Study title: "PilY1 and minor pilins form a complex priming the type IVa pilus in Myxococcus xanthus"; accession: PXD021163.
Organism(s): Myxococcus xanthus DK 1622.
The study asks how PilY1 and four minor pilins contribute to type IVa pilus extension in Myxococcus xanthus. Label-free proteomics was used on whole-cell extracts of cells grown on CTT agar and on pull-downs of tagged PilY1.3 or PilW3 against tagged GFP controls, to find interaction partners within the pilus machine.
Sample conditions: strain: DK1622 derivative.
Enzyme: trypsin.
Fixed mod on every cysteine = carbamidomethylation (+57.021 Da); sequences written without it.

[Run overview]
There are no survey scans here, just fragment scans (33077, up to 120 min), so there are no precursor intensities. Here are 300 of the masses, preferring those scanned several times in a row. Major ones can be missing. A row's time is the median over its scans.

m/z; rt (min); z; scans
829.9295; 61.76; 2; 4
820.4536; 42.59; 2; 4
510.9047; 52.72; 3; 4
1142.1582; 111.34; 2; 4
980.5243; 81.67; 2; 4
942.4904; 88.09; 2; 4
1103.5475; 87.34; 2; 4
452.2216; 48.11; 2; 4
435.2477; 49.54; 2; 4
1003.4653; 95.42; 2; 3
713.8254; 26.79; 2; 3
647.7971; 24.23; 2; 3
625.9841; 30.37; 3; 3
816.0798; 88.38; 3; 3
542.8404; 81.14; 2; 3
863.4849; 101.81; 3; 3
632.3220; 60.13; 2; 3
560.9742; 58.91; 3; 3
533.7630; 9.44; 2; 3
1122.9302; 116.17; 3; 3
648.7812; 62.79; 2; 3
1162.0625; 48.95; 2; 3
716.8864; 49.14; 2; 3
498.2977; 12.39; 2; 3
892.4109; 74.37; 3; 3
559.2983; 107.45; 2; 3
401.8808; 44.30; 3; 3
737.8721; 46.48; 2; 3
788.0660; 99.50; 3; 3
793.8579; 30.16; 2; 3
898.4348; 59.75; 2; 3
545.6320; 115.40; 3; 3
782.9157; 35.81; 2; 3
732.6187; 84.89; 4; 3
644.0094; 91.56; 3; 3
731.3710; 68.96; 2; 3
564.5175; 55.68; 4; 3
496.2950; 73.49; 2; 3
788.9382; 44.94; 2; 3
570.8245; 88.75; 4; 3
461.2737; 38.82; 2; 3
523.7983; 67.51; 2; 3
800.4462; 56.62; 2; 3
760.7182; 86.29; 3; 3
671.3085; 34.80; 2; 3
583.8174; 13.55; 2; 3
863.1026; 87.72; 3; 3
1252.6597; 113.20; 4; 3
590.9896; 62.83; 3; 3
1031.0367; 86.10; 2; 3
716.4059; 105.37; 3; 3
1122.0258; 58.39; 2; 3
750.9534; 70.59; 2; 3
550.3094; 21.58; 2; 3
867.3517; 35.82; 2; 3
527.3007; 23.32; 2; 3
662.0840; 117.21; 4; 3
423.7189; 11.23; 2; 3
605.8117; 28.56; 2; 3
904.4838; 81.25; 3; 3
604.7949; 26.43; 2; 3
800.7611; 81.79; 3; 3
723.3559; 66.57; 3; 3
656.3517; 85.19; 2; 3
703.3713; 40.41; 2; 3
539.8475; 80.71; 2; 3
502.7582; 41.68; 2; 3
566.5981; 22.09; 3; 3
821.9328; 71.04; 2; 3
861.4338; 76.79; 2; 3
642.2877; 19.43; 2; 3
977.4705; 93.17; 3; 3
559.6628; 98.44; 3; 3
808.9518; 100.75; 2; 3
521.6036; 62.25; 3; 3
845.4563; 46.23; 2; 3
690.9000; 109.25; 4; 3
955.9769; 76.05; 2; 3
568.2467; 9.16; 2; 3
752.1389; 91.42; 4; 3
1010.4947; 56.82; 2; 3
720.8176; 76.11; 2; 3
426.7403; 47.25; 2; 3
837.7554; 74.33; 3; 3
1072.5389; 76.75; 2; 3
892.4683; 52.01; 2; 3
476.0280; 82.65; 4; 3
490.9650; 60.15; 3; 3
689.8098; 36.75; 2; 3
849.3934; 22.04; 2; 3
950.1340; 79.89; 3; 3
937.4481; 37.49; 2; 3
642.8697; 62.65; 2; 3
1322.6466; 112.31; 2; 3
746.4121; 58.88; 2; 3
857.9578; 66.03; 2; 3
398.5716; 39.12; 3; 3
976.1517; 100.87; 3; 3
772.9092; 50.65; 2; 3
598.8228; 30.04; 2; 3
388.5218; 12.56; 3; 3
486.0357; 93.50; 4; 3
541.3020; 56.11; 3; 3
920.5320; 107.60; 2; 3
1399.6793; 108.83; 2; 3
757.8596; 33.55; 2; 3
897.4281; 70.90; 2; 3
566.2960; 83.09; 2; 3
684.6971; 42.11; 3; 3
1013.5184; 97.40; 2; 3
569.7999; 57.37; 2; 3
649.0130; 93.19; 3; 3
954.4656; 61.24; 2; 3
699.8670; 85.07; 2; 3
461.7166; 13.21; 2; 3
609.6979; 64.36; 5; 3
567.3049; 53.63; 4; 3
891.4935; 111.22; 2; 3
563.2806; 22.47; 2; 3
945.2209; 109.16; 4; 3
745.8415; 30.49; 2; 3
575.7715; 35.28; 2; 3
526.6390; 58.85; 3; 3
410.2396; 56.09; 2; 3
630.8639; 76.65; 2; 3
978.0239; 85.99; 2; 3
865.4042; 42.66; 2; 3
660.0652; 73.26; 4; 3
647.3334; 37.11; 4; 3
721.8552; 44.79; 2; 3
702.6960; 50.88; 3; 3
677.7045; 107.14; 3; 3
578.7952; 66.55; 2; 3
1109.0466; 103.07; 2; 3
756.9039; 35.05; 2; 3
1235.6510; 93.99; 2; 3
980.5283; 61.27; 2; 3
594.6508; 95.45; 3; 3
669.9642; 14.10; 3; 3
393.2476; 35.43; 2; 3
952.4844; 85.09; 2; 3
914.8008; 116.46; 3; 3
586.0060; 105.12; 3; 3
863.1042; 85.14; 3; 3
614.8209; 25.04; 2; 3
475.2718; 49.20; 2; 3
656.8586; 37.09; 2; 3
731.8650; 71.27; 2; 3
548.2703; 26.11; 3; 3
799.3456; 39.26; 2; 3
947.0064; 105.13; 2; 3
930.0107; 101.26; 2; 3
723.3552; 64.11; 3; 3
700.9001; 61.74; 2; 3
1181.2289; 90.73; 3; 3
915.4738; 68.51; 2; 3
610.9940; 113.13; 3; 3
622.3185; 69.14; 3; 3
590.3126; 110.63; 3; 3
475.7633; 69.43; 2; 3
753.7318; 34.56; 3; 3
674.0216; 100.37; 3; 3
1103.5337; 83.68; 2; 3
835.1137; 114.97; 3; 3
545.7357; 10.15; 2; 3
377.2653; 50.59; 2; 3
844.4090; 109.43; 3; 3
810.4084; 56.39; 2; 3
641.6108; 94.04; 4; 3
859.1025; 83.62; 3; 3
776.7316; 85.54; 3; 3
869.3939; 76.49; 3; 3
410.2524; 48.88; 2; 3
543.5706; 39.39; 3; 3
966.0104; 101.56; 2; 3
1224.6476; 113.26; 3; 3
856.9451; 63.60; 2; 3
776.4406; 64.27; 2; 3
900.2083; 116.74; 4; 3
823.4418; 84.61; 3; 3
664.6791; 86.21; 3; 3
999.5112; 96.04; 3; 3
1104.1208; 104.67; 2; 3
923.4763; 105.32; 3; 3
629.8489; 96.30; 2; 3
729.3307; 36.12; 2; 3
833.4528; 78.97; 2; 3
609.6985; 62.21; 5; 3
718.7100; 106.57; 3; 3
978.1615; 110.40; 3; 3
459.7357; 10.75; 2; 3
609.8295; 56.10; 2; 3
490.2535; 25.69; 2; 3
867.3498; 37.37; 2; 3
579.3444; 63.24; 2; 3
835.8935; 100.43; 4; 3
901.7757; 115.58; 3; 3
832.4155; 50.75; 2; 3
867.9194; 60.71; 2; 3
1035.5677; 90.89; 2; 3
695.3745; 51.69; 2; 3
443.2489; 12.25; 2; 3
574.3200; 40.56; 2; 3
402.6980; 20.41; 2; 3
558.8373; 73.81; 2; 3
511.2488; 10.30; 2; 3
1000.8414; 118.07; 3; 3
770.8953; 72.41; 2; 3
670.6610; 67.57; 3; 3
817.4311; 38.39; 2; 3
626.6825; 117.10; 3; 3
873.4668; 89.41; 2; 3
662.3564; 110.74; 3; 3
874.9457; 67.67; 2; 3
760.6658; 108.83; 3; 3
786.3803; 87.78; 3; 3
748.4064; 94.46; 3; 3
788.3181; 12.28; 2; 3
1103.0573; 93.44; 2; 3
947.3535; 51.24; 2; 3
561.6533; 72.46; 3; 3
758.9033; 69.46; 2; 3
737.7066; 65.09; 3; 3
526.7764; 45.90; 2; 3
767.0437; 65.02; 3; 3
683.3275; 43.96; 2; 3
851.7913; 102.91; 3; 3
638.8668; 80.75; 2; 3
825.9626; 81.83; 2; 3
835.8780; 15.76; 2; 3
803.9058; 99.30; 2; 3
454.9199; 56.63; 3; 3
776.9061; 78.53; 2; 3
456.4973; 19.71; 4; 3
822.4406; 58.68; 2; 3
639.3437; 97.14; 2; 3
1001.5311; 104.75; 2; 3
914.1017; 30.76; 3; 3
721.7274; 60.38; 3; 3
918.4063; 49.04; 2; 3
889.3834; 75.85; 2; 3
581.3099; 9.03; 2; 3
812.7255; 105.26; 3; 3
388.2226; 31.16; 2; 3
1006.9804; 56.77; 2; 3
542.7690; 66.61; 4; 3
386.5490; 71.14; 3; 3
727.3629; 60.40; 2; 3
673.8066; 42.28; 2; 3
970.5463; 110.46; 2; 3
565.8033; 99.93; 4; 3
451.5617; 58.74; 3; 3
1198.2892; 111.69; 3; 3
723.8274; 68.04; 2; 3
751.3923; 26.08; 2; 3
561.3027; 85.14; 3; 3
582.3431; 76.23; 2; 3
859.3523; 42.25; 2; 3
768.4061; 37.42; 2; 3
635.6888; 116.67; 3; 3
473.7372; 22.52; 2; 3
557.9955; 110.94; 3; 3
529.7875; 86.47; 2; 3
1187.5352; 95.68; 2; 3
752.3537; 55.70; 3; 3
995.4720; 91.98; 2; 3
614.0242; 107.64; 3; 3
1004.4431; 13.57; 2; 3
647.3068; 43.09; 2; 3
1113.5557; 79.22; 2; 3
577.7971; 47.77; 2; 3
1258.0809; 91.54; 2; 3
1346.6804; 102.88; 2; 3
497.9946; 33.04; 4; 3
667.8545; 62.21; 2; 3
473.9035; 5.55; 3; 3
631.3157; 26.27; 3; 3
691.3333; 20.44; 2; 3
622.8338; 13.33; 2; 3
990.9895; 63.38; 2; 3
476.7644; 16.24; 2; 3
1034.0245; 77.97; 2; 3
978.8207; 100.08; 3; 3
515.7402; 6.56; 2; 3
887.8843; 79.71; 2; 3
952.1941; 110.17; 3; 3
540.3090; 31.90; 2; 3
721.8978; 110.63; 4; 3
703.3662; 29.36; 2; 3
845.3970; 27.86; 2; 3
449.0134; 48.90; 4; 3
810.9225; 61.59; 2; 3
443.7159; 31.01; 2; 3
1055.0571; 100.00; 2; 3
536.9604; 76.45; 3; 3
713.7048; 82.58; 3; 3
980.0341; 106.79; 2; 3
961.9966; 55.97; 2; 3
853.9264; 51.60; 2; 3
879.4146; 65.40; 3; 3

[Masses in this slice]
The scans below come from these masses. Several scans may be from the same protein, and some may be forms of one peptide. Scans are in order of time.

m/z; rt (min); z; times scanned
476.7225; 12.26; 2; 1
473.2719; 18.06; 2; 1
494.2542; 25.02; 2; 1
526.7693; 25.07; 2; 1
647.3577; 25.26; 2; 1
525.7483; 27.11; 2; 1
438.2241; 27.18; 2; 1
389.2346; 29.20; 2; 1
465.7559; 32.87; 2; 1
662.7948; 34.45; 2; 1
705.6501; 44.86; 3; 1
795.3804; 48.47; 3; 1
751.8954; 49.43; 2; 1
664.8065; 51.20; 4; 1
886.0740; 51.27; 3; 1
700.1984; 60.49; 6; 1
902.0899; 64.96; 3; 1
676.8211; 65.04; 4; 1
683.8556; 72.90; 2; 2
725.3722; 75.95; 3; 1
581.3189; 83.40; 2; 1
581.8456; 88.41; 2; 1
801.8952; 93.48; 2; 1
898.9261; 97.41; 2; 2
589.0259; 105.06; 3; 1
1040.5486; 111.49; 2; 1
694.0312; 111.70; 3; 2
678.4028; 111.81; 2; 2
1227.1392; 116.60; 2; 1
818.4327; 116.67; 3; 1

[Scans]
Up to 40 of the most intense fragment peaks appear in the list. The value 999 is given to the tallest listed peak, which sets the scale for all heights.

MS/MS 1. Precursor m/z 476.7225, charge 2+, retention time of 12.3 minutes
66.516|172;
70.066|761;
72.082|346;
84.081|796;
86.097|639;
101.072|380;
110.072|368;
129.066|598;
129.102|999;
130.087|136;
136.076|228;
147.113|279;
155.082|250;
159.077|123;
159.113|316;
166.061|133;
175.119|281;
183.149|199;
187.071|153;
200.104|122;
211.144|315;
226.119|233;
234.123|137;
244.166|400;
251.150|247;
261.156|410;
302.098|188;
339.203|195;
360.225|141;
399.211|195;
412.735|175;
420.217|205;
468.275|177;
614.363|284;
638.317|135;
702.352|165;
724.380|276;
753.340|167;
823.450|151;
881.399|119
Explained peaks:
- imm V, 72.08
- imm K-NH3, 84.08
- a2, 101.07
- b2, 129.07
- y1-H2O, 129.10
- y1-NH3, 130.09
- imm Y, 136.08
- y1, 147.11
- b3, 200.10
- y2, 261.16
- int. ADD, 302.10
- y3, 360.23
- y5, 638.32
- y6, 753.34
- y8, 881.40
Best hit: AGADDYVNK
Confidence: 99%

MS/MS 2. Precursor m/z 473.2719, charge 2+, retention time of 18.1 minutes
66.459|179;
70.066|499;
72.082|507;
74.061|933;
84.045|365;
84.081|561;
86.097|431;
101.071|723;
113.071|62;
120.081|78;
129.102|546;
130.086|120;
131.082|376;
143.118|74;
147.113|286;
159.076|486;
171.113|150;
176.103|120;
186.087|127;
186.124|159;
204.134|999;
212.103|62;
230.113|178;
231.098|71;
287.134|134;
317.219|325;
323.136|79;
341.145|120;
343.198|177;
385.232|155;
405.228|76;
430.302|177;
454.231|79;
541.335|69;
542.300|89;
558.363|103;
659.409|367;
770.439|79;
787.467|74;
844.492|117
Explained peaks:
- a1, 74.06
- imm Q-NH3, 84.05
- imm K-NH3, 84.08
- imm L/I, 86.10
- imm Q, 101.07
- y1-H2O, 129.10
- y1-NH3, 130.09
- a2, 131.08
- int. IG-CO, 143.12
- y1, 147.11
- b2, 159.08
- int. IG, 171.11
- int. GQ, 186.09
- y2-H2O, 186.12
- y2, 204.13
- int. QT-H2O, 212.10
- int. QT, 230.11
- b3, 287.13
- y3, 317.22
- int. TQL, 343.20
- y7-H2O^2+, 385.23
- y4, 430.30
- y5-NH3, 541.34
- y5, 558.36
- y6, 659.41
- y7-NH3, 770.44
- y7, 787.47
- y8, 844.49
Best hit: TGQTQLIGK
Confidence: 99%

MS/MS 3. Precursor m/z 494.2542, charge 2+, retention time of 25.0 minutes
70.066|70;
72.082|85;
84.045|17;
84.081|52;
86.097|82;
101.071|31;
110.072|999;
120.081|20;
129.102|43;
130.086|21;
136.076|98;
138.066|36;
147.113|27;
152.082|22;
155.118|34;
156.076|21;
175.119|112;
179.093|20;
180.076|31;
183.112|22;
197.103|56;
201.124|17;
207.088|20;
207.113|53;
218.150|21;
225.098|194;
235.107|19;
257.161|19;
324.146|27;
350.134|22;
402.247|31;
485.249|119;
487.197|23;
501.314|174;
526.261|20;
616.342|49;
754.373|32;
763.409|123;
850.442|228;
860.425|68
Explained peaks:
- imm V, 72.08
- imm H, 110.07
- imm F, 120.08
- y1, 175.12
- a2, 197.10
- b2-H2O, 207.09
- int. SF-CO, 207.11
- b2, 225.10
- int. SF, 235.11
- y2-NH3, 257.16
- int. SFD, 350.13
- y4, 402.25
- p-H2O^2+, 485.25
- b4, 487.20
- y5, 501.31
- y6, 616.34
- y7, 763.41
- y8, 850.44
Best hit: HSFDVGAVR
Confidence: 99%

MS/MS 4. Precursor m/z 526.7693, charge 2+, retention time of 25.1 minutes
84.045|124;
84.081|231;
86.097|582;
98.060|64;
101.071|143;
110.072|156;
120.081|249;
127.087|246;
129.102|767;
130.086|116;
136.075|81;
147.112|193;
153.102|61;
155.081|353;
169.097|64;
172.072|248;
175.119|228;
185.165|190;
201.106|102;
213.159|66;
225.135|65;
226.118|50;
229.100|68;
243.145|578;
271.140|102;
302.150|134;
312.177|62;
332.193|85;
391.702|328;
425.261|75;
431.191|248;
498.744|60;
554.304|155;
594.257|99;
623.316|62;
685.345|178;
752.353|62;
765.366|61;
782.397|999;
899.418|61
Explained peaks:
- imm E-H2O, 84.05
- imm L/I, 86.10
- imm H, 110.07
- b3, 172.07
- y1, 175.12
- int. PM-CO, 201.11
- int. PM, 229.10
- a4, 243.15
- b4, 271.14
- y2, 312.18
- y6^2+, 391.70
- y3, 425.26
- y4, 554.30
- y5, 685.35
- y6-NH3, 765.37
- y6, 782.40
Best hit: GGGVPMEIHR
Confidence: 99%

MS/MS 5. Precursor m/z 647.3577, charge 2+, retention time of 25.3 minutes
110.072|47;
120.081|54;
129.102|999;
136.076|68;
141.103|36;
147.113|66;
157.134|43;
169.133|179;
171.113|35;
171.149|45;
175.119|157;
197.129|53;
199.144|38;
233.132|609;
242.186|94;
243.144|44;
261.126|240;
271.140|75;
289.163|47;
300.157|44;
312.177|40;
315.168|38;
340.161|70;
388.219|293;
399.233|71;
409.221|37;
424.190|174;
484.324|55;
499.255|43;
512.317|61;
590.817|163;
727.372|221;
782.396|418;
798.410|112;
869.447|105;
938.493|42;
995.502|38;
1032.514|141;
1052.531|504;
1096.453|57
Compared with scan 4, this peptide measures about 241.18 Da heavier. Shared peaks include scan 4's y1, y2 and y6. Moved by the same mass: scan 4's b4 to 512.32 (b6 here).
Explained peaks:
- imm H, 110.07
- y1, 175.12
- b2, 242.19
- int. KGG, 243.14
- int. GGGV, 271.14
- y2, 312.18
- a6, 484.32
- b6, 512.32
- y11^2+, 590.82
- y6, 782.40
- b9, 869.45
- y8, 938.49
- y9, 995.50
- y10, 1052.53
Best hit: LKGGGVPMEIHR
Confidence: 99%
Probable second peptide in the scan: M[Oxidation]IYAAPNQPGSK [z=2] - y1 147.11, b2 261.13, y4 388.22, b3 424.19, y7 727.37, y8 798.41, y10 1032.51

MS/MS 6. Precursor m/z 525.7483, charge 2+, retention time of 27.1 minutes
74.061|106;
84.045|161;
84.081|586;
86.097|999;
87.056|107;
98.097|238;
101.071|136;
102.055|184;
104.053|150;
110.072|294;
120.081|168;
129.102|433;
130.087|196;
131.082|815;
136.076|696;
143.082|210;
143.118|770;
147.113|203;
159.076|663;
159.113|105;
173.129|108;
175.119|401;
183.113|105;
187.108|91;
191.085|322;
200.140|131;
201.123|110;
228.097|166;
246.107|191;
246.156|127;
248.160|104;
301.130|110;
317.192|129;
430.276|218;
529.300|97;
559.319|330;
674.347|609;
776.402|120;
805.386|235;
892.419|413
Explained peaks:
- imm E-H2O, 84.05
- imm L/I, 86.10
- imm E, 102.06
- imm M, 104.05
- a2, 131.08
- int. AA, 143.08
- b2, 159.08
- y1, 175.12
- b3-H2O, 228.10
- b3, 246.11
- y2, 246.16
- y3, 317.19
- y4, 430.28
- y5, 559.32
- y6, 674.35
- y7, 805.39
- y8, 892.42
Best hit: SASMDELAAR
Confidence: 99%

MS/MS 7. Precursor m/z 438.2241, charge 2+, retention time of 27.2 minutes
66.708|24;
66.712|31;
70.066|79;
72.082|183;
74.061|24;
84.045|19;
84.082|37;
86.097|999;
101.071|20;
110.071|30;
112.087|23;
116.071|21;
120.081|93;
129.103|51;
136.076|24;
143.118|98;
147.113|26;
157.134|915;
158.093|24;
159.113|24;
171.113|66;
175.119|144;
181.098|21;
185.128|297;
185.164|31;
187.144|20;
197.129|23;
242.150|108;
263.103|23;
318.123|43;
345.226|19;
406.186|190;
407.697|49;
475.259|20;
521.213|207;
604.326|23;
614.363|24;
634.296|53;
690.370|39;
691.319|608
Explained peaks:
- imm L/I, 86.10
- imm R-NH3, 112.09
- int. LG-CO, 143.12
- a2, 157.13
- y1-NH3, 158.09
- int. LG, 171.11
- y1, 175.12
- b2, 185.13
- b3, 242.15
- y2-NH3, 318.12
- y3, 406.19
- y4, 521.21
- y5, 634.30
- y6, 691.32
Best hit: ALGLDACR
Confidence: 99%

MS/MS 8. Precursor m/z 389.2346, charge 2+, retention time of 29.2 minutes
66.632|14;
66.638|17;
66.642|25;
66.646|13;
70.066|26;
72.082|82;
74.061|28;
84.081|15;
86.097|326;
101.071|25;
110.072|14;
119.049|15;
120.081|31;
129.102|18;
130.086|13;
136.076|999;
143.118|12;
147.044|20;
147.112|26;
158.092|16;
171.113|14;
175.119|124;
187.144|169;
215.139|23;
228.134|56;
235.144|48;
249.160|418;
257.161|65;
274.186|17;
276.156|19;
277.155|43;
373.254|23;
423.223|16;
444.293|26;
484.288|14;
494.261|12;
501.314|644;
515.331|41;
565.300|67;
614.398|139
Explained peaks:
- imm V, 72.08
- imm L/I, 86.10
- imm Y, 136.08
- int. LG-CO, 143.12
- y1-NH3, 158.09
- int. LG, 171.11
- y1, 175.12
- int. GAV, 228.13
- a2, 249.16
- y2-NH3, 257.16
- y2, 274.19
- b2, 277.16
- y3, 373.25
- y4, 444.29
- y5-NH3, 484.29
- y5, 501.31
- y6, 614.40
Best hit: YLGAVVR
Confidence: 99%

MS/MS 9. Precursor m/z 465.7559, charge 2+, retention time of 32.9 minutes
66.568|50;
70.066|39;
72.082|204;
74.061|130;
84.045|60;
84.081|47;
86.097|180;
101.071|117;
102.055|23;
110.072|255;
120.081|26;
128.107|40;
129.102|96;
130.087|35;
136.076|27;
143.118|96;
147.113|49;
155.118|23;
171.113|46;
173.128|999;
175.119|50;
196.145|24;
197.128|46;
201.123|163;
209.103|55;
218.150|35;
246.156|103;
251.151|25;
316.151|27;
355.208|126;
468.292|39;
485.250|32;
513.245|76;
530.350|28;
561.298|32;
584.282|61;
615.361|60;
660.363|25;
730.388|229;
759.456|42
Explained peaks:
- imm V, 72.08
- a1, 74.06
- imm K-NH3, 84.08
- imm L/I, 86.10
- imm H, 110.07
- imm F, 120.08
- y1-H2O, 129.10
- y1-NH3, 130.09
- y1, 147.11
- a2, 173.13
- b2, 201.12
- int. HA, 209.10
- y2, 218.15
- int. LH, 251.15
- b3, 316.15
- y3, 355.21
- y4, 468.29
- int. DFLH, 513.25
- y5, 615.36
- y6, 730.39
Best hit: TVDFLHAK
Confidence: 99%

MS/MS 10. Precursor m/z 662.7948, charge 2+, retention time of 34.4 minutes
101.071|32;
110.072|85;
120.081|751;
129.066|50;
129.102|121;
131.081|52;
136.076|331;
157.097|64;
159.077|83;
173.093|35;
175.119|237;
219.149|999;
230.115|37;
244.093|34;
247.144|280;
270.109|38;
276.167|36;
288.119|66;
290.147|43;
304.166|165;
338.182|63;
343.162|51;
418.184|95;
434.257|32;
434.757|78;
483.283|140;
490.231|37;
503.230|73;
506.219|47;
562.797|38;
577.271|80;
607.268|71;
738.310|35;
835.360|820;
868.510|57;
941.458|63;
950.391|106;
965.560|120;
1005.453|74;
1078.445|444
Explained peaks:
- int. GA-CO, 101.07
- imm F, 120.08
- int. GA, 129.07
- int. VG-CO, 129.10
- int. VG, 157.10
- y1, 175.12
- a2, 219.15
- int. GAD, 244.09
- b2, 247.14
- a3, 276.17
- y2, 290.15
- b3, 304.17
- int. VGAD, 343.16
- y7^2+, 418.18
- b5, 490.23
- y4, 506.22
- y5, 607.27
- y6, 738.31
- y7, 835.36
- y8, 950.39
- y10, 1078.45
Best hit: FVGADPMTSEDR
Confidence: 99%

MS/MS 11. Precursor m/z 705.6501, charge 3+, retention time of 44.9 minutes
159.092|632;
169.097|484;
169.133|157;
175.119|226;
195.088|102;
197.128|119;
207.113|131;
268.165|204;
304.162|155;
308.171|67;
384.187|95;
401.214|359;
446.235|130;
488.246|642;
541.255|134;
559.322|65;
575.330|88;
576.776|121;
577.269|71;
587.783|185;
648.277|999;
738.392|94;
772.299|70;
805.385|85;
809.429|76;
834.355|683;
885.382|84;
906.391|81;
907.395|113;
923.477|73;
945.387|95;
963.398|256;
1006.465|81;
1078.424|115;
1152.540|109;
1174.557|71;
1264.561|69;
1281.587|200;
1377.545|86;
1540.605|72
Explained peaks:
- imm W, 159.09
- b2, 169.10
- int. PV-CO, 169.13
- y1, 175.12
- int. GH, 195.09
- int. PV, 197.13
- b3, 268.17
- y2, 304.16
- int. LGH, 308.17
- y3-NH3, 384.19
- y3, 401.21
- y4, 488.25
- b6, 575.33
- b11^2+, 576.78
- y5, 648.28
- b7, 738.39
- b8, 809.43
- y6, 834.36
- b16^2+, 906.39
- b9, 923.48
- y7-H2O, 945.39
- y7, 963.40
- y8, 1078.42
- b11, 1152.54
- b12-NH3, 1264.56
- b12, 1281.59
- y11, 1377.55
- y12, 1540.61
Best hit: APVLGHYANNDEWCSPER
Confidence: 99%

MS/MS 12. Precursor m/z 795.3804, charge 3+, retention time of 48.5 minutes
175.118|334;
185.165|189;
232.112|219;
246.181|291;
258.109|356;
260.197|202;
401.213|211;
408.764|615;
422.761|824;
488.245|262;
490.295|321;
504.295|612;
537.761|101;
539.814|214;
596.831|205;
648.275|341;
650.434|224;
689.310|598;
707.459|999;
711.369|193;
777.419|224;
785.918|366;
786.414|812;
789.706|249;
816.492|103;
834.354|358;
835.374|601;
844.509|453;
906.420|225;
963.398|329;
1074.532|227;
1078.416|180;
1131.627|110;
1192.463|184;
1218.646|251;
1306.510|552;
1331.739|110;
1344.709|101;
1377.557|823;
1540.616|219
Compared with scan 11, the neutral mass is about 269.19 Da heavier. The peaks in common include scan 11's y3, y4, y5, y6, y7, y8, y11 and y12. Shifted by that mass, divided by the ion's charge: scan 11's b6 to 844.51 (b8 here), b11^2+ to 711.37 (b13^2+ here).
Explained peaks:
- y1, 175.12
- y3, 401.21
- b8^2+, 422.76
- y4, 488.25
- b9^2+, 504.30
- b10^2+, 539.81
- b11^2+, 596.83
- y5, 648.28
- b6, 650.43
- b7, 707.46
- b13^2+, 711.37
- p-NH3^3+, 789.71
- y6, 834.35
- b8, 844.51
- y7, 963.40
- y8, 1078.42
- y9, 1192.46
- y10, 1306.51
- y11, 1377.56
- y12, 1540.62
Best hit: IRAPVLGHYANNDEWCSPER
Confidence: 99%

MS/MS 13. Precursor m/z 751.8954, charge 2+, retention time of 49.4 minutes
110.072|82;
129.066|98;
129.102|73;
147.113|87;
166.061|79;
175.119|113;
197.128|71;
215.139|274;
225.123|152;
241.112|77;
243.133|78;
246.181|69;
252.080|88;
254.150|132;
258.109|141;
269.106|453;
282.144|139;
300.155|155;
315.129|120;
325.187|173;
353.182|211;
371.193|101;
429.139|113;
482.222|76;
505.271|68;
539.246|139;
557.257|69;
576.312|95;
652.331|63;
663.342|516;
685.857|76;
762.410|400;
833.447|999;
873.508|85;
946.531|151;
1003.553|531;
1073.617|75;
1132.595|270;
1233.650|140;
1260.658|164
Explained peaks:
- int. GA, 129.07
- y1, 175.12
- a2, 215.14
- b2-H2O, 225.12
- b2, 243.13
- int. GAE, 258.11
- b3-H2O, 282.14
- b3, 300.16
- int. GAEG, 315.13
- b4-H2O, 353.18
- b4, 371.19
- b5-H2O, 482.22
- y5, 505.27
- b6-H2O, 539.25
- b6, 557.26
- y6, 576.31
- b7-H2O, 652.33
- y7, 663.34
- y8, 762.41
- y9, 833.45
- y10, 946.53
- y11, 1003.55
- y12, 1132.60
- y14, 1260.66
Best hit: ELGAEGIAVSATSAAR
Confidence: 99%

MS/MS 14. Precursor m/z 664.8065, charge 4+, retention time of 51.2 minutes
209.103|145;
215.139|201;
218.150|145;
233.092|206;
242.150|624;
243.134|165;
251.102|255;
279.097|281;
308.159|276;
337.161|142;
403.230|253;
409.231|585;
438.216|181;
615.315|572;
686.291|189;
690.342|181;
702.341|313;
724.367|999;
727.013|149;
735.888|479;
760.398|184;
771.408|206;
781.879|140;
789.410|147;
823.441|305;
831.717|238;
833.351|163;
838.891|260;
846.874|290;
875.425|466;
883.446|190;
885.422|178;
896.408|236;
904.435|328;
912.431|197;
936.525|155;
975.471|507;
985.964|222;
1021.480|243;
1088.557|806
Explained peaks:
- int. HA, 209.10
- y2, 218.15
- a2, 251.10
- b2, 279.10
- y6^2+, 308.16
- int. AQH, 337.16
- y4, 403.23
- y6, 615.32
- b6, 686.29
- y7, 702.34
- y13^2+, 724.37
- y19^3+, 727.01
- y14^2+, 781.88
- y22^3+, 831.72
- b7, 833.35
- y15^2+, 838.89
- b14^2+, 846.87
- b15^2+, 896.41
- y16^2+, 912.43
- y17^2+, 985.96
- y18^2+, 1021.48
Best hit: YDAQHAFFNDTRPEVYSPDNAAK
Confidence: 99%

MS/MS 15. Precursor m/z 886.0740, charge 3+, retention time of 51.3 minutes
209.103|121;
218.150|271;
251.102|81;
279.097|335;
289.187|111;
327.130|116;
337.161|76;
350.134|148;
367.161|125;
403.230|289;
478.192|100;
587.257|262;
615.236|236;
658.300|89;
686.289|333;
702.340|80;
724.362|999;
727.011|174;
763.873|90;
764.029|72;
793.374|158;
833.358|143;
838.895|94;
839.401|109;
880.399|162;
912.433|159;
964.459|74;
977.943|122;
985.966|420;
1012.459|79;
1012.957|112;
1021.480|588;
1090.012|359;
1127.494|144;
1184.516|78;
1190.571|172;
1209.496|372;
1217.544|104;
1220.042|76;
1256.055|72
Same neutral mass as scan 14, in a different charge state and at about the same time. The peaks in common include that scan's y2, y4, y7, y13^2+, y15^2+, y16^2+, y17^2+ and y18^2+.
Explained peaks:
- int. HA, 209.10
- y2, 218.15
- a2, 251.10
- b2, 279.10
- y3, 289.19
- int. PDN, 327.13
- int. AQH, 337.16
- b3, 350.13
- y4, 403.23
- b4, 478.19
- b6, 686.29
- y7, 702.34
- y13^2+, 724.36
- y21^3+, 793.37
- b7, 833.36
- y15^2+, 838.90
- y15^2+ iso1, 839.40
- p-NH3^3+, 880.40
- y16^2+, 912.43
- b16^2+, 977.94
- y17^2+, 985.97
- b17-H2O^2+, 1012.46
- b17-H2O^2+ iso1, 1012.96
- y18^2+, 1021.48
- y19^2+, 1090.01
- b19^2+, 1127.49
- b20^2+, 1184.52
- y11, 1190.57
- b10, 1209.50
- b21^2+, 1220.04
Best hit: YDAQHAFFNDTRPEVYSPDNAAK
Confidence: 99%

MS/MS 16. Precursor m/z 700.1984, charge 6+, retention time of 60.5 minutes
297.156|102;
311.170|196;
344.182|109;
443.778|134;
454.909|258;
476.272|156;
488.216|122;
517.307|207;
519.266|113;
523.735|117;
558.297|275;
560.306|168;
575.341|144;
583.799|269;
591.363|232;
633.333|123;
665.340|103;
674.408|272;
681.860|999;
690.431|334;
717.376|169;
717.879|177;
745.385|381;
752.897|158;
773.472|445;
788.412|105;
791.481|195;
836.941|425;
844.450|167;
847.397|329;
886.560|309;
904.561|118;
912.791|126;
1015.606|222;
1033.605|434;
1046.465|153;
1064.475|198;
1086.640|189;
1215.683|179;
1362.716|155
Explained peaks:
- y5^2+, 297.16
- b12^2+, 717.38
- b12^2+ iso1, 717.88
- y14^2+, 745.39
Best hit: VIVENFRGFHSFTANFQETNVLVGPNNAGKTTLM[Oxidation]SAIR
Confidence: 35%
Not ruled out: DVTGM[Oxidation]LGTFLDQSGAPLVTASLACGADGAKVVLTQQRYLR, probability 15%

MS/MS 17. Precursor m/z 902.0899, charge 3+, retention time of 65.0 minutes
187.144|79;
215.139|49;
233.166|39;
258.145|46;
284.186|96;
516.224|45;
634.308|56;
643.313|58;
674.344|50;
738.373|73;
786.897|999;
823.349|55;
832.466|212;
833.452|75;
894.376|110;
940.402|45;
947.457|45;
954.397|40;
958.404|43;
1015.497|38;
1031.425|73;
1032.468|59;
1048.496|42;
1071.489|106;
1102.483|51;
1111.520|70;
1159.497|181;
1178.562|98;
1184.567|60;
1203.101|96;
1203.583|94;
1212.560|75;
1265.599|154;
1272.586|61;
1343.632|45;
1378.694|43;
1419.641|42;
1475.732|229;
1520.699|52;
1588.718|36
Explained peaks:
- y2-H2O, 258.15
- y8^2+, 516.22
- b12-H2O^2+, 634.31
- b12^2+, 643.31
- y6, 823.35
- y7, 894.38
- b9-H2O, 940.40
- b9, 958.40
- y8, 1031.43
- b10, 1071.49
- y9, 1102.48
- y10, 1159.50
- b11, 1184.57
- y11, 1272.59
- y12, 1419.64
- y13, 1520.70
Best hit: AINSSHCSTIITFIGAHACQQMEK
Confidence: 90%

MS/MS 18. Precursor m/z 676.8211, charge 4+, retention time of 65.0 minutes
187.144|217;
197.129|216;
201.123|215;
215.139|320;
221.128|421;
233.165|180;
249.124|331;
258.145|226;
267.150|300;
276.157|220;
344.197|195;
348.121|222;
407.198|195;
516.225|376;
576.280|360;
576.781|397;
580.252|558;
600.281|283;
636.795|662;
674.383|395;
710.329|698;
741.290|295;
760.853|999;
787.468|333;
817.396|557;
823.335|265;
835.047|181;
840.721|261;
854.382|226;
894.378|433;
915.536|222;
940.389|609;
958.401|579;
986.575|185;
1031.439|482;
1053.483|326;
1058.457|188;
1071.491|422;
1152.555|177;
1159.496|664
The same neutral mass as scan 17, in a different charge state and at about the same time. The peaks in common include scan 17's b9, b10, y6, y7, y8, y8^2+ and y10.
Explained peaks:
- int. TI-CO, 187.14
- int. TI-H2O, 197.13
- int. TI, 215.14
- int. TF-CO, 221.13
- int. TF, 249.12
- y2-H2O, 258.15
- y2, 276.16
- y3, 407.20
- y8^2+, 516.23
- y10^2+, 580.25
- y11^2+, 636.80
- y12^2+, 710.33
- y13^2+, 760.85
- y14^2+, 817.40
- y6, 823.34
- y22^3+, 840.72
- y7, 894.38
- b9-H2O, 940.39
- b9, 958.40
- y8, 1031.44
- b10-H2O, 1053.48
- b10, 1071.49
- y10, 1159.50
Best hit: AINSSHCSTIITFIGAHACQQMEK
Confidence: 99%

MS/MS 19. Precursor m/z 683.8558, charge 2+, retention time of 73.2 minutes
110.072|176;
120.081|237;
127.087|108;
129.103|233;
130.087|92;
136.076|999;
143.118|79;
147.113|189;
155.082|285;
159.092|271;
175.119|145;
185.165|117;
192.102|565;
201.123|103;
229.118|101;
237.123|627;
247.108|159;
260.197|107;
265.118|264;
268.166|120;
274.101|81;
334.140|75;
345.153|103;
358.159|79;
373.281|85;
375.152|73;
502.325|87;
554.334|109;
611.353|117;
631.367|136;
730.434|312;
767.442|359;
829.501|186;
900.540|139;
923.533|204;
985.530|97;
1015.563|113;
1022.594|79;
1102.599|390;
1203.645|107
Explained peaks:
- y1-H2O, 129.10
- y1-NH3, 130.09
- imm Y, 136.08
- y1, 147.11
- int. VE-CO, 201.12
- int. VE, 229.12
- a2, 237.12
- b2-H2O, 247.11
- y2, 260.20
- b2, 265.12
- b3-H2O, 334.14
- int. VEE, 358.16
- y3, 373.28
- int. TSDA, 375.15
- y4, 502.33
- y5, 631.37
- y6, 730.43
- y7, 829.50
- y8, 900.54
- y9, 1015.56
- y10, 1102.60
- y11, 1203.65
Best hit: YTSDAVVEEILK
Confidence: 99%

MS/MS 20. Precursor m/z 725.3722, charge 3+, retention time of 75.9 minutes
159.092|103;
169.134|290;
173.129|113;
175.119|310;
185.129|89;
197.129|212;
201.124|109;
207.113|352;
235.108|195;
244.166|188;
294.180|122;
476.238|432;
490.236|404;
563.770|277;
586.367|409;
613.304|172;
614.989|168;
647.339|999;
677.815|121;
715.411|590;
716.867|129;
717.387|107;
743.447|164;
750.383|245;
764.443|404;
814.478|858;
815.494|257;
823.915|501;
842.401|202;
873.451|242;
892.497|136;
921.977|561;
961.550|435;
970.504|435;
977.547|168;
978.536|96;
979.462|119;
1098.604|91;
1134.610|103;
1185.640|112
Explained peaks:
- int. PV-CO, 169.13
- y1, 175.12
- int. LA, 185.13
- int. PV, 197.13
- a2, 207.11
- b2, 235.11
- int. PPV, 294.18
- y6, 586.37
- y17^3+, 614.99
- y18^3+, 647.34
- y7, 715.41
- y14^2+, 750.38
- y8, 814.48
- y15^2+, 823.92
- y16^2+, 873.45
- y17^2+, 921.98
- y9, 961.55
- y18^2+, 970.50
- y10, 1098.60
- y11, 1185.64
Best hit: YAPPVFGEQSHFVEGGLALR
Confidence: 99%

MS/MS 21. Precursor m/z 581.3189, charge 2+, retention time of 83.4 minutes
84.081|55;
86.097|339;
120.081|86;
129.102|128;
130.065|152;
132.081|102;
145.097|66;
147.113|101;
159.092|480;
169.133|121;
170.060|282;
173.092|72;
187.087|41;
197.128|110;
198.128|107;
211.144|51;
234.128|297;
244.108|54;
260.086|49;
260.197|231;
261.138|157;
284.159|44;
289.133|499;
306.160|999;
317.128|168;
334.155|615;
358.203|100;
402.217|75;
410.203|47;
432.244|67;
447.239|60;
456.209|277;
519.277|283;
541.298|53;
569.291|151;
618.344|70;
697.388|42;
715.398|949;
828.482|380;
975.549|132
Explained peaks:
- imm K-NH3, 84.08
- imm L/I, 86.10
- imm F, 120.08
- y1-H2O, 129.10
- y1, 147.11
- imm W, 159.09
- int. PV-CO, 169.13
- int. PV, 197.13
- int. LP, 211.14
- int. SGD, 260.09
- y2, 260.20
- int. PVS, 284.16
- a2, 306.16
- b2, 334.16
- y7^2+, 358.20
- y4, 432.24
- b3, 447.24
- int. PVSGD, 456.21
- y5, 519.28
- int. PVSGDL, 569.29
- y6, 618.34
- y7-H2O, 697.39
- y7, 715.40
- y8, 828.48
- y9, 975.55
Best hit: WFLPVSGDLK
Confidence: 99%

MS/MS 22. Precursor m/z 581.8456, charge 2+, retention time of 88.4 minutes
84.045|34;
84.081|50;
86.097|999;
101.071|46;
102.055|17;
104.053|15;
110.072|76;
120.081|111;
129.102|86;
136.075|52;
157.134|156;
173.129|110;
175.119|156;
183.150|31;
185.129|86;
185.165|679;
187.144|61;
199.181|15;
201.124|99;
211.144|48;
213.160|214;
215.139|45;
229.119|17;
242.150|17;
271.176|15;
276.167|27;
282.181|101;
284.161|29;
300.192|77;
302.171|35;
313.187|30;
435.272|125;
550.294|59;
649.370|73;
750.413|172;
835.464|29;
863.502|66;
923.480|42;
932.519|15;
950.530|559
Explained peaks:
- imm L/I, 86.10
- imm F, 120.08
- int. IS-CO, 173.13
- y1, 175.12
- a2, 185.17
- int. LT-CO, 187.14
- int. IS, 201.12
- b2, 213.16
- int. LT, 215.14
- y2-NH3, 271.18
- b3-H2O, 282.18
- int. SLT-H2O, 284.16
- b3, 300.19
- int. SLT, 302.17
- y3, 435.27
- y4, 550.29
- y5, 649.37
- y6, 750.41
- y7, 863.50
- y8-H2O, 932.52
- y8, 950.53
Best hit: VISLTVDFLR
Confidence: 99%

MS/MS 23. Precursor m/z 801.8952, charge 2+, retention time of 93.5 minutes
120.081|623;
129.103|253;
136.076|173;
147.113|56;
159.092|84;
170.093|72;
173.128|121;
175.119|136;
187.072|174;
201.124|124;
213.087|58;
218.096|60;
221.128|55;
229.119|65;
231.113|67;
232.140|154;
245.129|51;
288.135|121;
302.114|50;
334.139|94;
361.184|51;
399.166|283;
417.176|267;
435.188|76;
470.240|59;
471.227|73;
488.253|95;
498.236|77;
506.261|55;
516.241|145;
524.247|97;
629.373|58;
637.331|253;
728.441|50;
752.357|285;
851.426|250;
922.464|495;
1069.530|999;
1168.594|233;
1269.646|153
Explained peaks:
- imm F, 120.08
- imm Y, 136.08
- int. TV-CO, 173.13
- y1, 175.12
- b2, 187.07
- int. TV, 201.12
- int. DL, 229.12
- y2, 232.14
- b3, 334.14
- y3, 361.18
- b4-H2O, 417.18
- b4, 435.19
- b5-H2O, 516.24
- y4, 524.25
- y5, 637.33
- b7, 752.36
- b8, 851.43
- y8, 922.46
- y9, 1069.53
- y10, 1168.59
- y11, 1269.65
Best hit: EGFTVFAVDLYEGR
Confidence: 99%

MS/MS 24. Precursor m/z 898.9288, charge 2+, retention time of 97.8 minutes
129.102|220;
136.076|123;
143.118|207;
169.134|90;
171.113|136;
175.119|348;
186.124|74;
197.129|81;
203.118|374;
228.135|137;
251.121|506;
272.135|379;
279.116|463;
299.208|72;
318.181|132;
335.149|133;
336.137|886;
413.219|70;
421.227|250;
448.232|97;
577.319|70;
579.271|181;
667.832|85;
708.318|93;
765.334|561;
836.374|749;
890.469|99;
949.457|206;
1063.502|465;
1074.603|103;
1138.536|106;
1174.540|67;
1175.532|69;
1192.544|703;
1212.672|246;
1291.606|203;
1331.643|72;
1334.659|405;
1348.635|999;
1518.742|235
Explained peaks:
- int. GI-CO, 143.12
- int. GI, 171.11
- y1, 175.12
- int. NL, 228.14
- a2, 251.12
- b2, 279.12
- y2, 335.15
- b3, 336.14
- y3, 448.23
- y4, 579.27
- y5, 708.32
- y6, 765.33
- y7, 836.37
- y8, 949.46
- y9, 1063.50
- y10-H2O, 1174.54
- y10, 1192.54
- y11, 1291.61
- y12, 1348.64
- y14, 1518.74
Best hit: FMGIGVENLAGEMLCR
Confidence: 99%

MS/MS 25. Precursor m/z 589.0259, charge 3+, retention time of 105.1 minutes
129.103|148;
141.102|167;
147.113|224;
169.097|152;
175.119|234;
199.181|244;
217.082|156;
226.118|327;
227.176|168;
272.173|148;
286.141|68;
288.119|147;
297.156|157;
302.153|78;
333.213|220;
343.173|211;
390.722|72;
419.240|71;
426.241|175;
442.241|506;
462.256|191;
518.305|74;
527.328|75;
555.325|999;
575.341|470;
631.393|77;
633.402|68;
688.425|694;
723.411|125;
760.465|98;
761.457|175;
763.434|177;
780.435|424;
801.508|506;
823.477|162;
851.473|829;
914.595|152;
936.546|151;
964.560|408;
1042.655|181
Explained peaks:
- y1-H2O, 129.10
- int. PA-CO, 141.10
- y1, 147.11
- int. PA, 169.10
- int. LI-CO, 199.18
- int. ES, 217.08
- int. PAG, 226.12
- int. LI, 227.18
- int. ADV, 286.14
- int. PAGA, 297.16
- y3, 333.21
- b3, 343.17
- b8^2+, 390.72
- b9^2+, 426.24
- b4, 442.24
- y4, 462.26
- a5, 527.33
- b5, 555.33
- y5, 575.34
- y6, 688.43
- b7, 723.41
- y15-H2O^2+, 760.47
- b8, 780.44
- y7, 801.51
- a9, 823.48
- b9, 851.47
- y8, 914.60
- b10, 964.56
- y10, 1042.66
Best hit: RADVIPAGALILLESVK
Confidence: 99%

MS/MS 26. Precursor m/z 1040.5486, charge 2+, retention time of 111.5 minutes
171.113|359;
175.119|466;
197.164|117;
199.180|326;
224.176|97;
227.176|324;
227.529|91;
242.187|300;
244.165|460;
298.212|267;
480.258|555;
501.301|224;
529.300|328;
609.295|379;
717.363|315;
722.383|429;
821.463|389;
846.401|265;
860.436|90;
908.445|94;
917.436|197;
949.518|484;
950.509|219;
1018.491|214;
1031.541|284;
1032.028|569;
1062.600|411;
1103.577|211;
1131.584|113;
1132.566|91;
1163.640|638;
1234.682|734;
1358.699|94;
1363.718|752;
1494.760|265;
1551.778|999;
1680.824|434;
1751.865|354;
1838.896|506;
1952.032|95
Explained peaks:
- y1, 175.12
- b2-H2O, 224.18
- b2, 242.19
- y4, 480.26
- a5, 501.30
- b5, 529.30
- y5, 609.30
- b7, 717.36
- y6, 722.38
- y7, 821.46
- b8, 846.40
- b9, 917.44
- y8, 949.52
- b10, 1018.49
- p-H2O^2+, 1031.54
- p-NH3^2+, 1032.03
- y9, 1062.60
- a11, 1103.58
- b11, 1131.58
- y10, 1163.64
- y11, 1234.68
- b13, 1358.70
- y12, 1363.72
- y13, 1494.76
- y14, 1551.78
- y15, 1680.82
- y16, 1751.87
- y17, 1838.90
Best hit: KLSAEGMEATLQVLESFAR
Confidence: 90%

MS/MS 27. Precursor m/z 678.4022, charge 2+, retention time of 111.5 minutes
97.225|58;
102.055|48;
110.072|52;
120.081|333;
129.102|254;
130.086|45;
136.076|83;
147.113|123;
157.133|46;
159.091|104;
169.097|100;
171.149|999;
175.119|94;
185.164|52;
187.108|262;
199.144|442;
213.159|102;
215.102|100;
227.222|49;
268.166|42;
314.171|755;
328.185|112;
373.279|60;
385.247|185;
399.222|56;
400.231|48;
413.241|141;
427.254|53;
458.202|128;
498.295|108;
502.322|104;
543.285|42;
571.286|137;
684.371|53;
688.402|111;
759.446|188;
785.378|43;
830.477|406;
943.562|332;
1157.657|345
Explained peaks:
- imm E, 102.06
- y1-H2O, 129.10
- y1-NH3, 130.09
- y1, 147.11
- imm W, 159.09
- a2, 171.15
- int. VL-CO, 185.16
- int. VD-CO, 187.11
- b2, 199.14
- int. VL, 213.16
- int. VD, 215.10
- b3, 314.17
- int. DVL, 328.19
- y3, 373.28
- a4, 385.25
- int. DVLA, 399.22
- b4, 413.24
- int. VDVL, 427.25
- int. AAWE, 458.20
- y4, 502.32
- y5, 688.40
- y6, 759.45
- y7, 830.48
- y8, 943.56
- y10, 1157.66
Best hit: VVDVLAAWELLK
Confidence: 99%

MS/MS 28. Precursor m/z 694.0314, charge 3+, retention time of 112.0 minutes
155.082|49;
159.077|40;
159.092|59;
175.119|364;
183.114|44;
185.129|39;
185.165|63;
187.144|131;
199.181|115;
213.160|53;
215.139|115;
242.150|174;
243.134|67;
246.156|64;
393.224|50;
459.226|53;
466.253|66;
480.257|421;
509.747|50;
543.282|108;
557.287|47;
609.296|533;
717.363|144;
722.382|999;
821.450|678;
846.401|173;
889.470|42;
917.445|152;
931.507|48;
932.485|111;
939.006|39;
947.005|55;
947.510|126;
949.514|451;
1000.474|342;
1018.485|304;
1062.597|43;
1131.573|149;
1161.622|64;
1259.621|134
The same neutral mass as scan 26, at another charge and at about the same time. The peaks in common include that scan's b11, y1, y4, y5, y6, y7, y8 and y9.
Explained peaks:
- int. SA, 159.08
- y1, 175.12
- int. VL-CO, 185.17
- int. TL-CO, 187.14
- int. VL, 213.16
- int. TL, 215.14
- int. LQ, 242.15
- int. LE, 243.13
- y2, 246.16
- y3, 393.22
- b9^2+, 459.23
- y8-H2O^2+, 466.25
- y4, 480.26
- b10^2+, 509.75
- b11-H2O^2+, 557.29
- y5, 609.30
- b7, 717.36
- y6, 722.38
- y7, 821.45
- b8, 846.40
- b9, 917.45
- y8-H2O, 931.51
- y8-NH3, 932.49
- y8, 949.51
- b10-H2O, 1000.47
- b10, 1018.49
- y9, 1062.60
- b11, 1131.57
- b12, 1259.62
Best hit: KLSAEGMEATLQVLESFAR
Confidence: 99%

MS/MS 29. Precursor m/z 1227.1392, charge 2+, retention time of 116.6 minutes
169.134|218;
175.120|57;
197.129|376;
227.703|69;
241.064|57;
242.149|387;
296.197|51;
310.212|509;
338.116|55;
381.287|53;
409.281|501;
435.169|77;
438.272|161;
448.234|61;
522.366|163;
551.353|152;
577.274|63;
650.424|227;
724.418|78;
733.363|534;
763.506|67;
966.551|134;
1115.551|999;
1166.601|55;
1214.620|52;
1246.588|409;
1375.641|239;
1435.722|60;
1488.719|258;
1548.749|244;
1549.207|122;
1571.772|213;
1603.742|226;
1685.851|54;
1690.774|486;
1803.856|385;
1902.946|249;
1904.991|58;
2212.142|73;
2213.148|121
Explained peaks:
- int. PV-CO, 169.13
- y1, 175.12
- int. PV, 197.13
- b2, 242.15
- int. PVI, 310.21
- int. PVIV, 409.28
- b4, 438.27
- y3, 448.23
- int. PVIVL, 522.37
- b5, 551.35
- y4, 577.27
- b6, 650.42
- y6, 733.36
- b7, 763.51
- y10, 1115.55
- y11, 1246.59
- y12, 1375.64
- y13, 1488.72
- y14, 1603.74
- y15, 1690.77
- y16, 1803.86
- y17, 1902.95
- y20, 2212.14
- y20 iso1, 2213.15
Best hit: LQPVIVLSDLEMPGLDGVELCR
Confidence: 99%

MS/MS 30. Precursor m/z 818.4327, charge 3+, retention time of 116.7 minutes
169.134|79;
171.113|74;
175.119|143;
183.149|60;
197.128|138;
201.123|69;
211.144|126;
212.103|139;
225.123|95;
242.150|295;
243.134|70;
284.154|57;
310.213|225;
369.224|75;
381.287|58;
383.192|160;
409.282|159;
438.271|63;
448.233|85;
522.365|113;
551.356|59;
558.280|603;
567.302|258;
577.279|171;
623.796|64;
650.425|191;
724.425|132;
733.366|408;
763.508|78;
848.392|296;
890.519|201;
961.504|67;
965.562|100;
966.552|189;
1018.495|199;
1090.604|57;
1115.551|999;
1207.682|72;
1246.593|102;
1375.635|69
Same neutral mass as scan 29, in a different charge state and at about the same time. Shared peaks include scan 29's b7, y1, y3, y4, y6, y10, y11 and y12.
Explained peaks:
- int. PV-CO, 169.13
- int. GL, 171.11
- y1, 175.12
- int. PV, 197.13
- int. LS, 201.12
- b2-NH3, 225.12
- b2, 242.15
- int. LE, 243.13
- int. PVI, 310.21
- int. PGLD, 383.19
- int. PVIV, 409.28
- b4, 438.27
- y3, 448.23
- int. PVIVL, 522.37
- b5, 551.36
- y10^2+, 558.28
- y4, 577.28
- y11^2+, 623.80
- b6, 650.43
- y6, 733.37
- b7, 763.51
- y7, 848.39
- b9, 965.56
- y9, 1018.50
- y10, 1115.55
- b11, 1207.68
- y11, 1246.59
- y12, 1375.64
Best hit: LQPVIVLSDLEMPGLDGVELCR
Confidence: 99%

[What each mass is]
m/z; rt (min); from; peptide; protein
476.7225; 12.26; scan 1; AGADDYVNK; Response regulator/adenylate cyclase (Q1CVS0)
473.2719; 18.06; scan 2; TGQTQLIGK; Dienelactone hydrolase family protein (Q1CX75)
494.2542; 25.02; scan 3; HSFDVGAVR; Phosphatase, Ppx/GppA family (Q1D0C7)
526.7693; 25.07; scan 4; GGGVPMEIHR; Dienelactone hydrolase family protein (Q1CX75)
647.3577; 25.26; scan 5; LKGGGVPMEIHR; Dienelactone hydrolase family protein (Q1CX75)
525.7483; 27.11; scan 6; SASMDELAAR; Response regulator/adenylate cyclase (Q1CVS0)
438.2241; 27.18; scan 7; ALGLDACR; Phosphatase, Ppx/GppA family (Q1D0C7)
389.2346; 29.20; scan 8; YLGAVVR; Aha1 domain protein (Q1D0R6)
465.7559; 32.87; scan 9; TVDFLHAK; Dienelactone hydrolase family protein (Q1CX75)
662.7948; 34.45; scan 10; FVGADPMTSEDR; Phosphatase, Ppx/GppA family (Q1D0C7)
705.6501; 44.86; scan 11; APVLGHYANNDEWCSPER; Dienelactone hydrolase family protein (Q1CX75)
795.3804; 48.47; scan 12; IRAPVLGHYANNDEWCSPER; Dienelactone hydrolase family protein (Q1CX75)
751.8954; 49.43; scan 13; ELGAEGIAVSATSAAR; Phosphatase, Ppx/GppA family (Q1D0C7)
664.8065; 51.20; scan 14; YDAQHAFFNDTRPEVYSPDNAAK; Dienelactone hydrolase family protein (Q1CX75)
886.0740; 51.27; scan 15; YDAQHAFFNDTRPEVYSPDNAAK; Dienelactone hydrolase family protein (Q1CX75)
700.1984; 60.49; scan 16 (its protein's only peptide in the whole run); VIVENFRGFHSFTANFQETNVLVGPNNAGKTTLM[Oxidation]SAIR (only a guess); Endonuclease GajA/Old nuclease/RecF-like AAA domain-containing protein (Q1D0Z7), if the peptide is right (rests on one peptide)
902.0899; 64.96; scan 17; AINSSHCSTIITFIGAHACQQMEK; Pectinacetylesterase (Q1D145)
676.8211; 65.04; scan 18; AINSSHCSTIITFIGAHACQQMEK; Pectinacetylesterase (Q1D145)
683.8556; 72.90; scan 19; YTSDAVVEEILK; Response regulator/adenylate cyclase (Q1CVS0)
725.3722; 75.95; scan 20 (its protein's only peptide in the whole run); YAPPVFGEQSHFVEGGLALR; Bacterial surface antigen (D15) domain-containing protein (Q1CZJ8) (rests on one peptide)
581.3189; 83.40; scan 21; WFLPVSGDLK; Aha1 domain protein (Q1D0R6)
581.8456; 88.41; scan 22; VISLTVDFLR; Thioesterase family domain protein (Q1DG68)
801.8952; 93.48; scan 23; EGFTVFAVDLYEGR; Dienelactone hydrolase family protein (Q1CX75)
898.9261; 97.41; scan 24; FMGIGVENLAGEMLCR; Thioesterase family domain protein (Q1DG68)
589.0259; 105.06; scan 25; RADVIPAGALILLESVK; Phosphatase, Ppx/GppA family (Q1D0C7)
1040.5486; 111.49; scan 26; KLSAEGMEATLQVLESFAR; Phosphatase, Ppx/GppA family (Q1D0C7)
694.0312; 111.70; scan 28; KLSAEGMEATLQVLESFAR; Phosphatase, Ppx/GppA family (Q1D0C7)
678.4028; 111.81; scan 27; VVDVLAAWELLK; PilZ domain-containing protein (Q1D905)
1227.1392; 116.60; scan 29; LQPVIVLSDLEMPGLDGVELCR; Response regulator/adenylate cyclase (Q1CVS0)
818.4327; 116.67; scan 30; LQPVIVLSDLEMPGLDGVELCR; Response regulator/adenylate cyclase (Q1CVS0)

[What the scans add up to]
- Scans 1, 6, 19, 29 and 30: 4 peptides of Response regulator/adenylate cyclase (MXAN_7396, Q1CVS0). These scans cover residues 195-216, 246-264 and 285-296 of its 497 residues.
- Scans 2, 4, 5, 9, 11, 12, 14, 15 and 23: 8 peptides of Dienelactone hydrolase family protein (MXAN_6883, Q1CX75). These scans cover residues 2-10, 54-67, 149-168, 176-210 and 215-222 of its 224 residues.
- Scans 3, 7, 10, 13, 25, 26 and 28: 6 peptides of Phosphatase, Ppx/GppA family (MXAN_5759, Q1D0C7). These scans cover residues 48-66, 70-85, 158-166, 171-182 and 265-289 of its 311 residues.
- Scans 8 and 21: 2 peptides of Aha1 domain protein (MXAN_5618, Q1D0R6). These scans cover residues 7-13 and 54-63 of its 219 residues.
- Scans 22 and 24: 2 peptides of Thioesterase family domain protein (MXAN_0072, Q1DG68). These scans cover residues 37-52 and 97-106 of its 154 residues.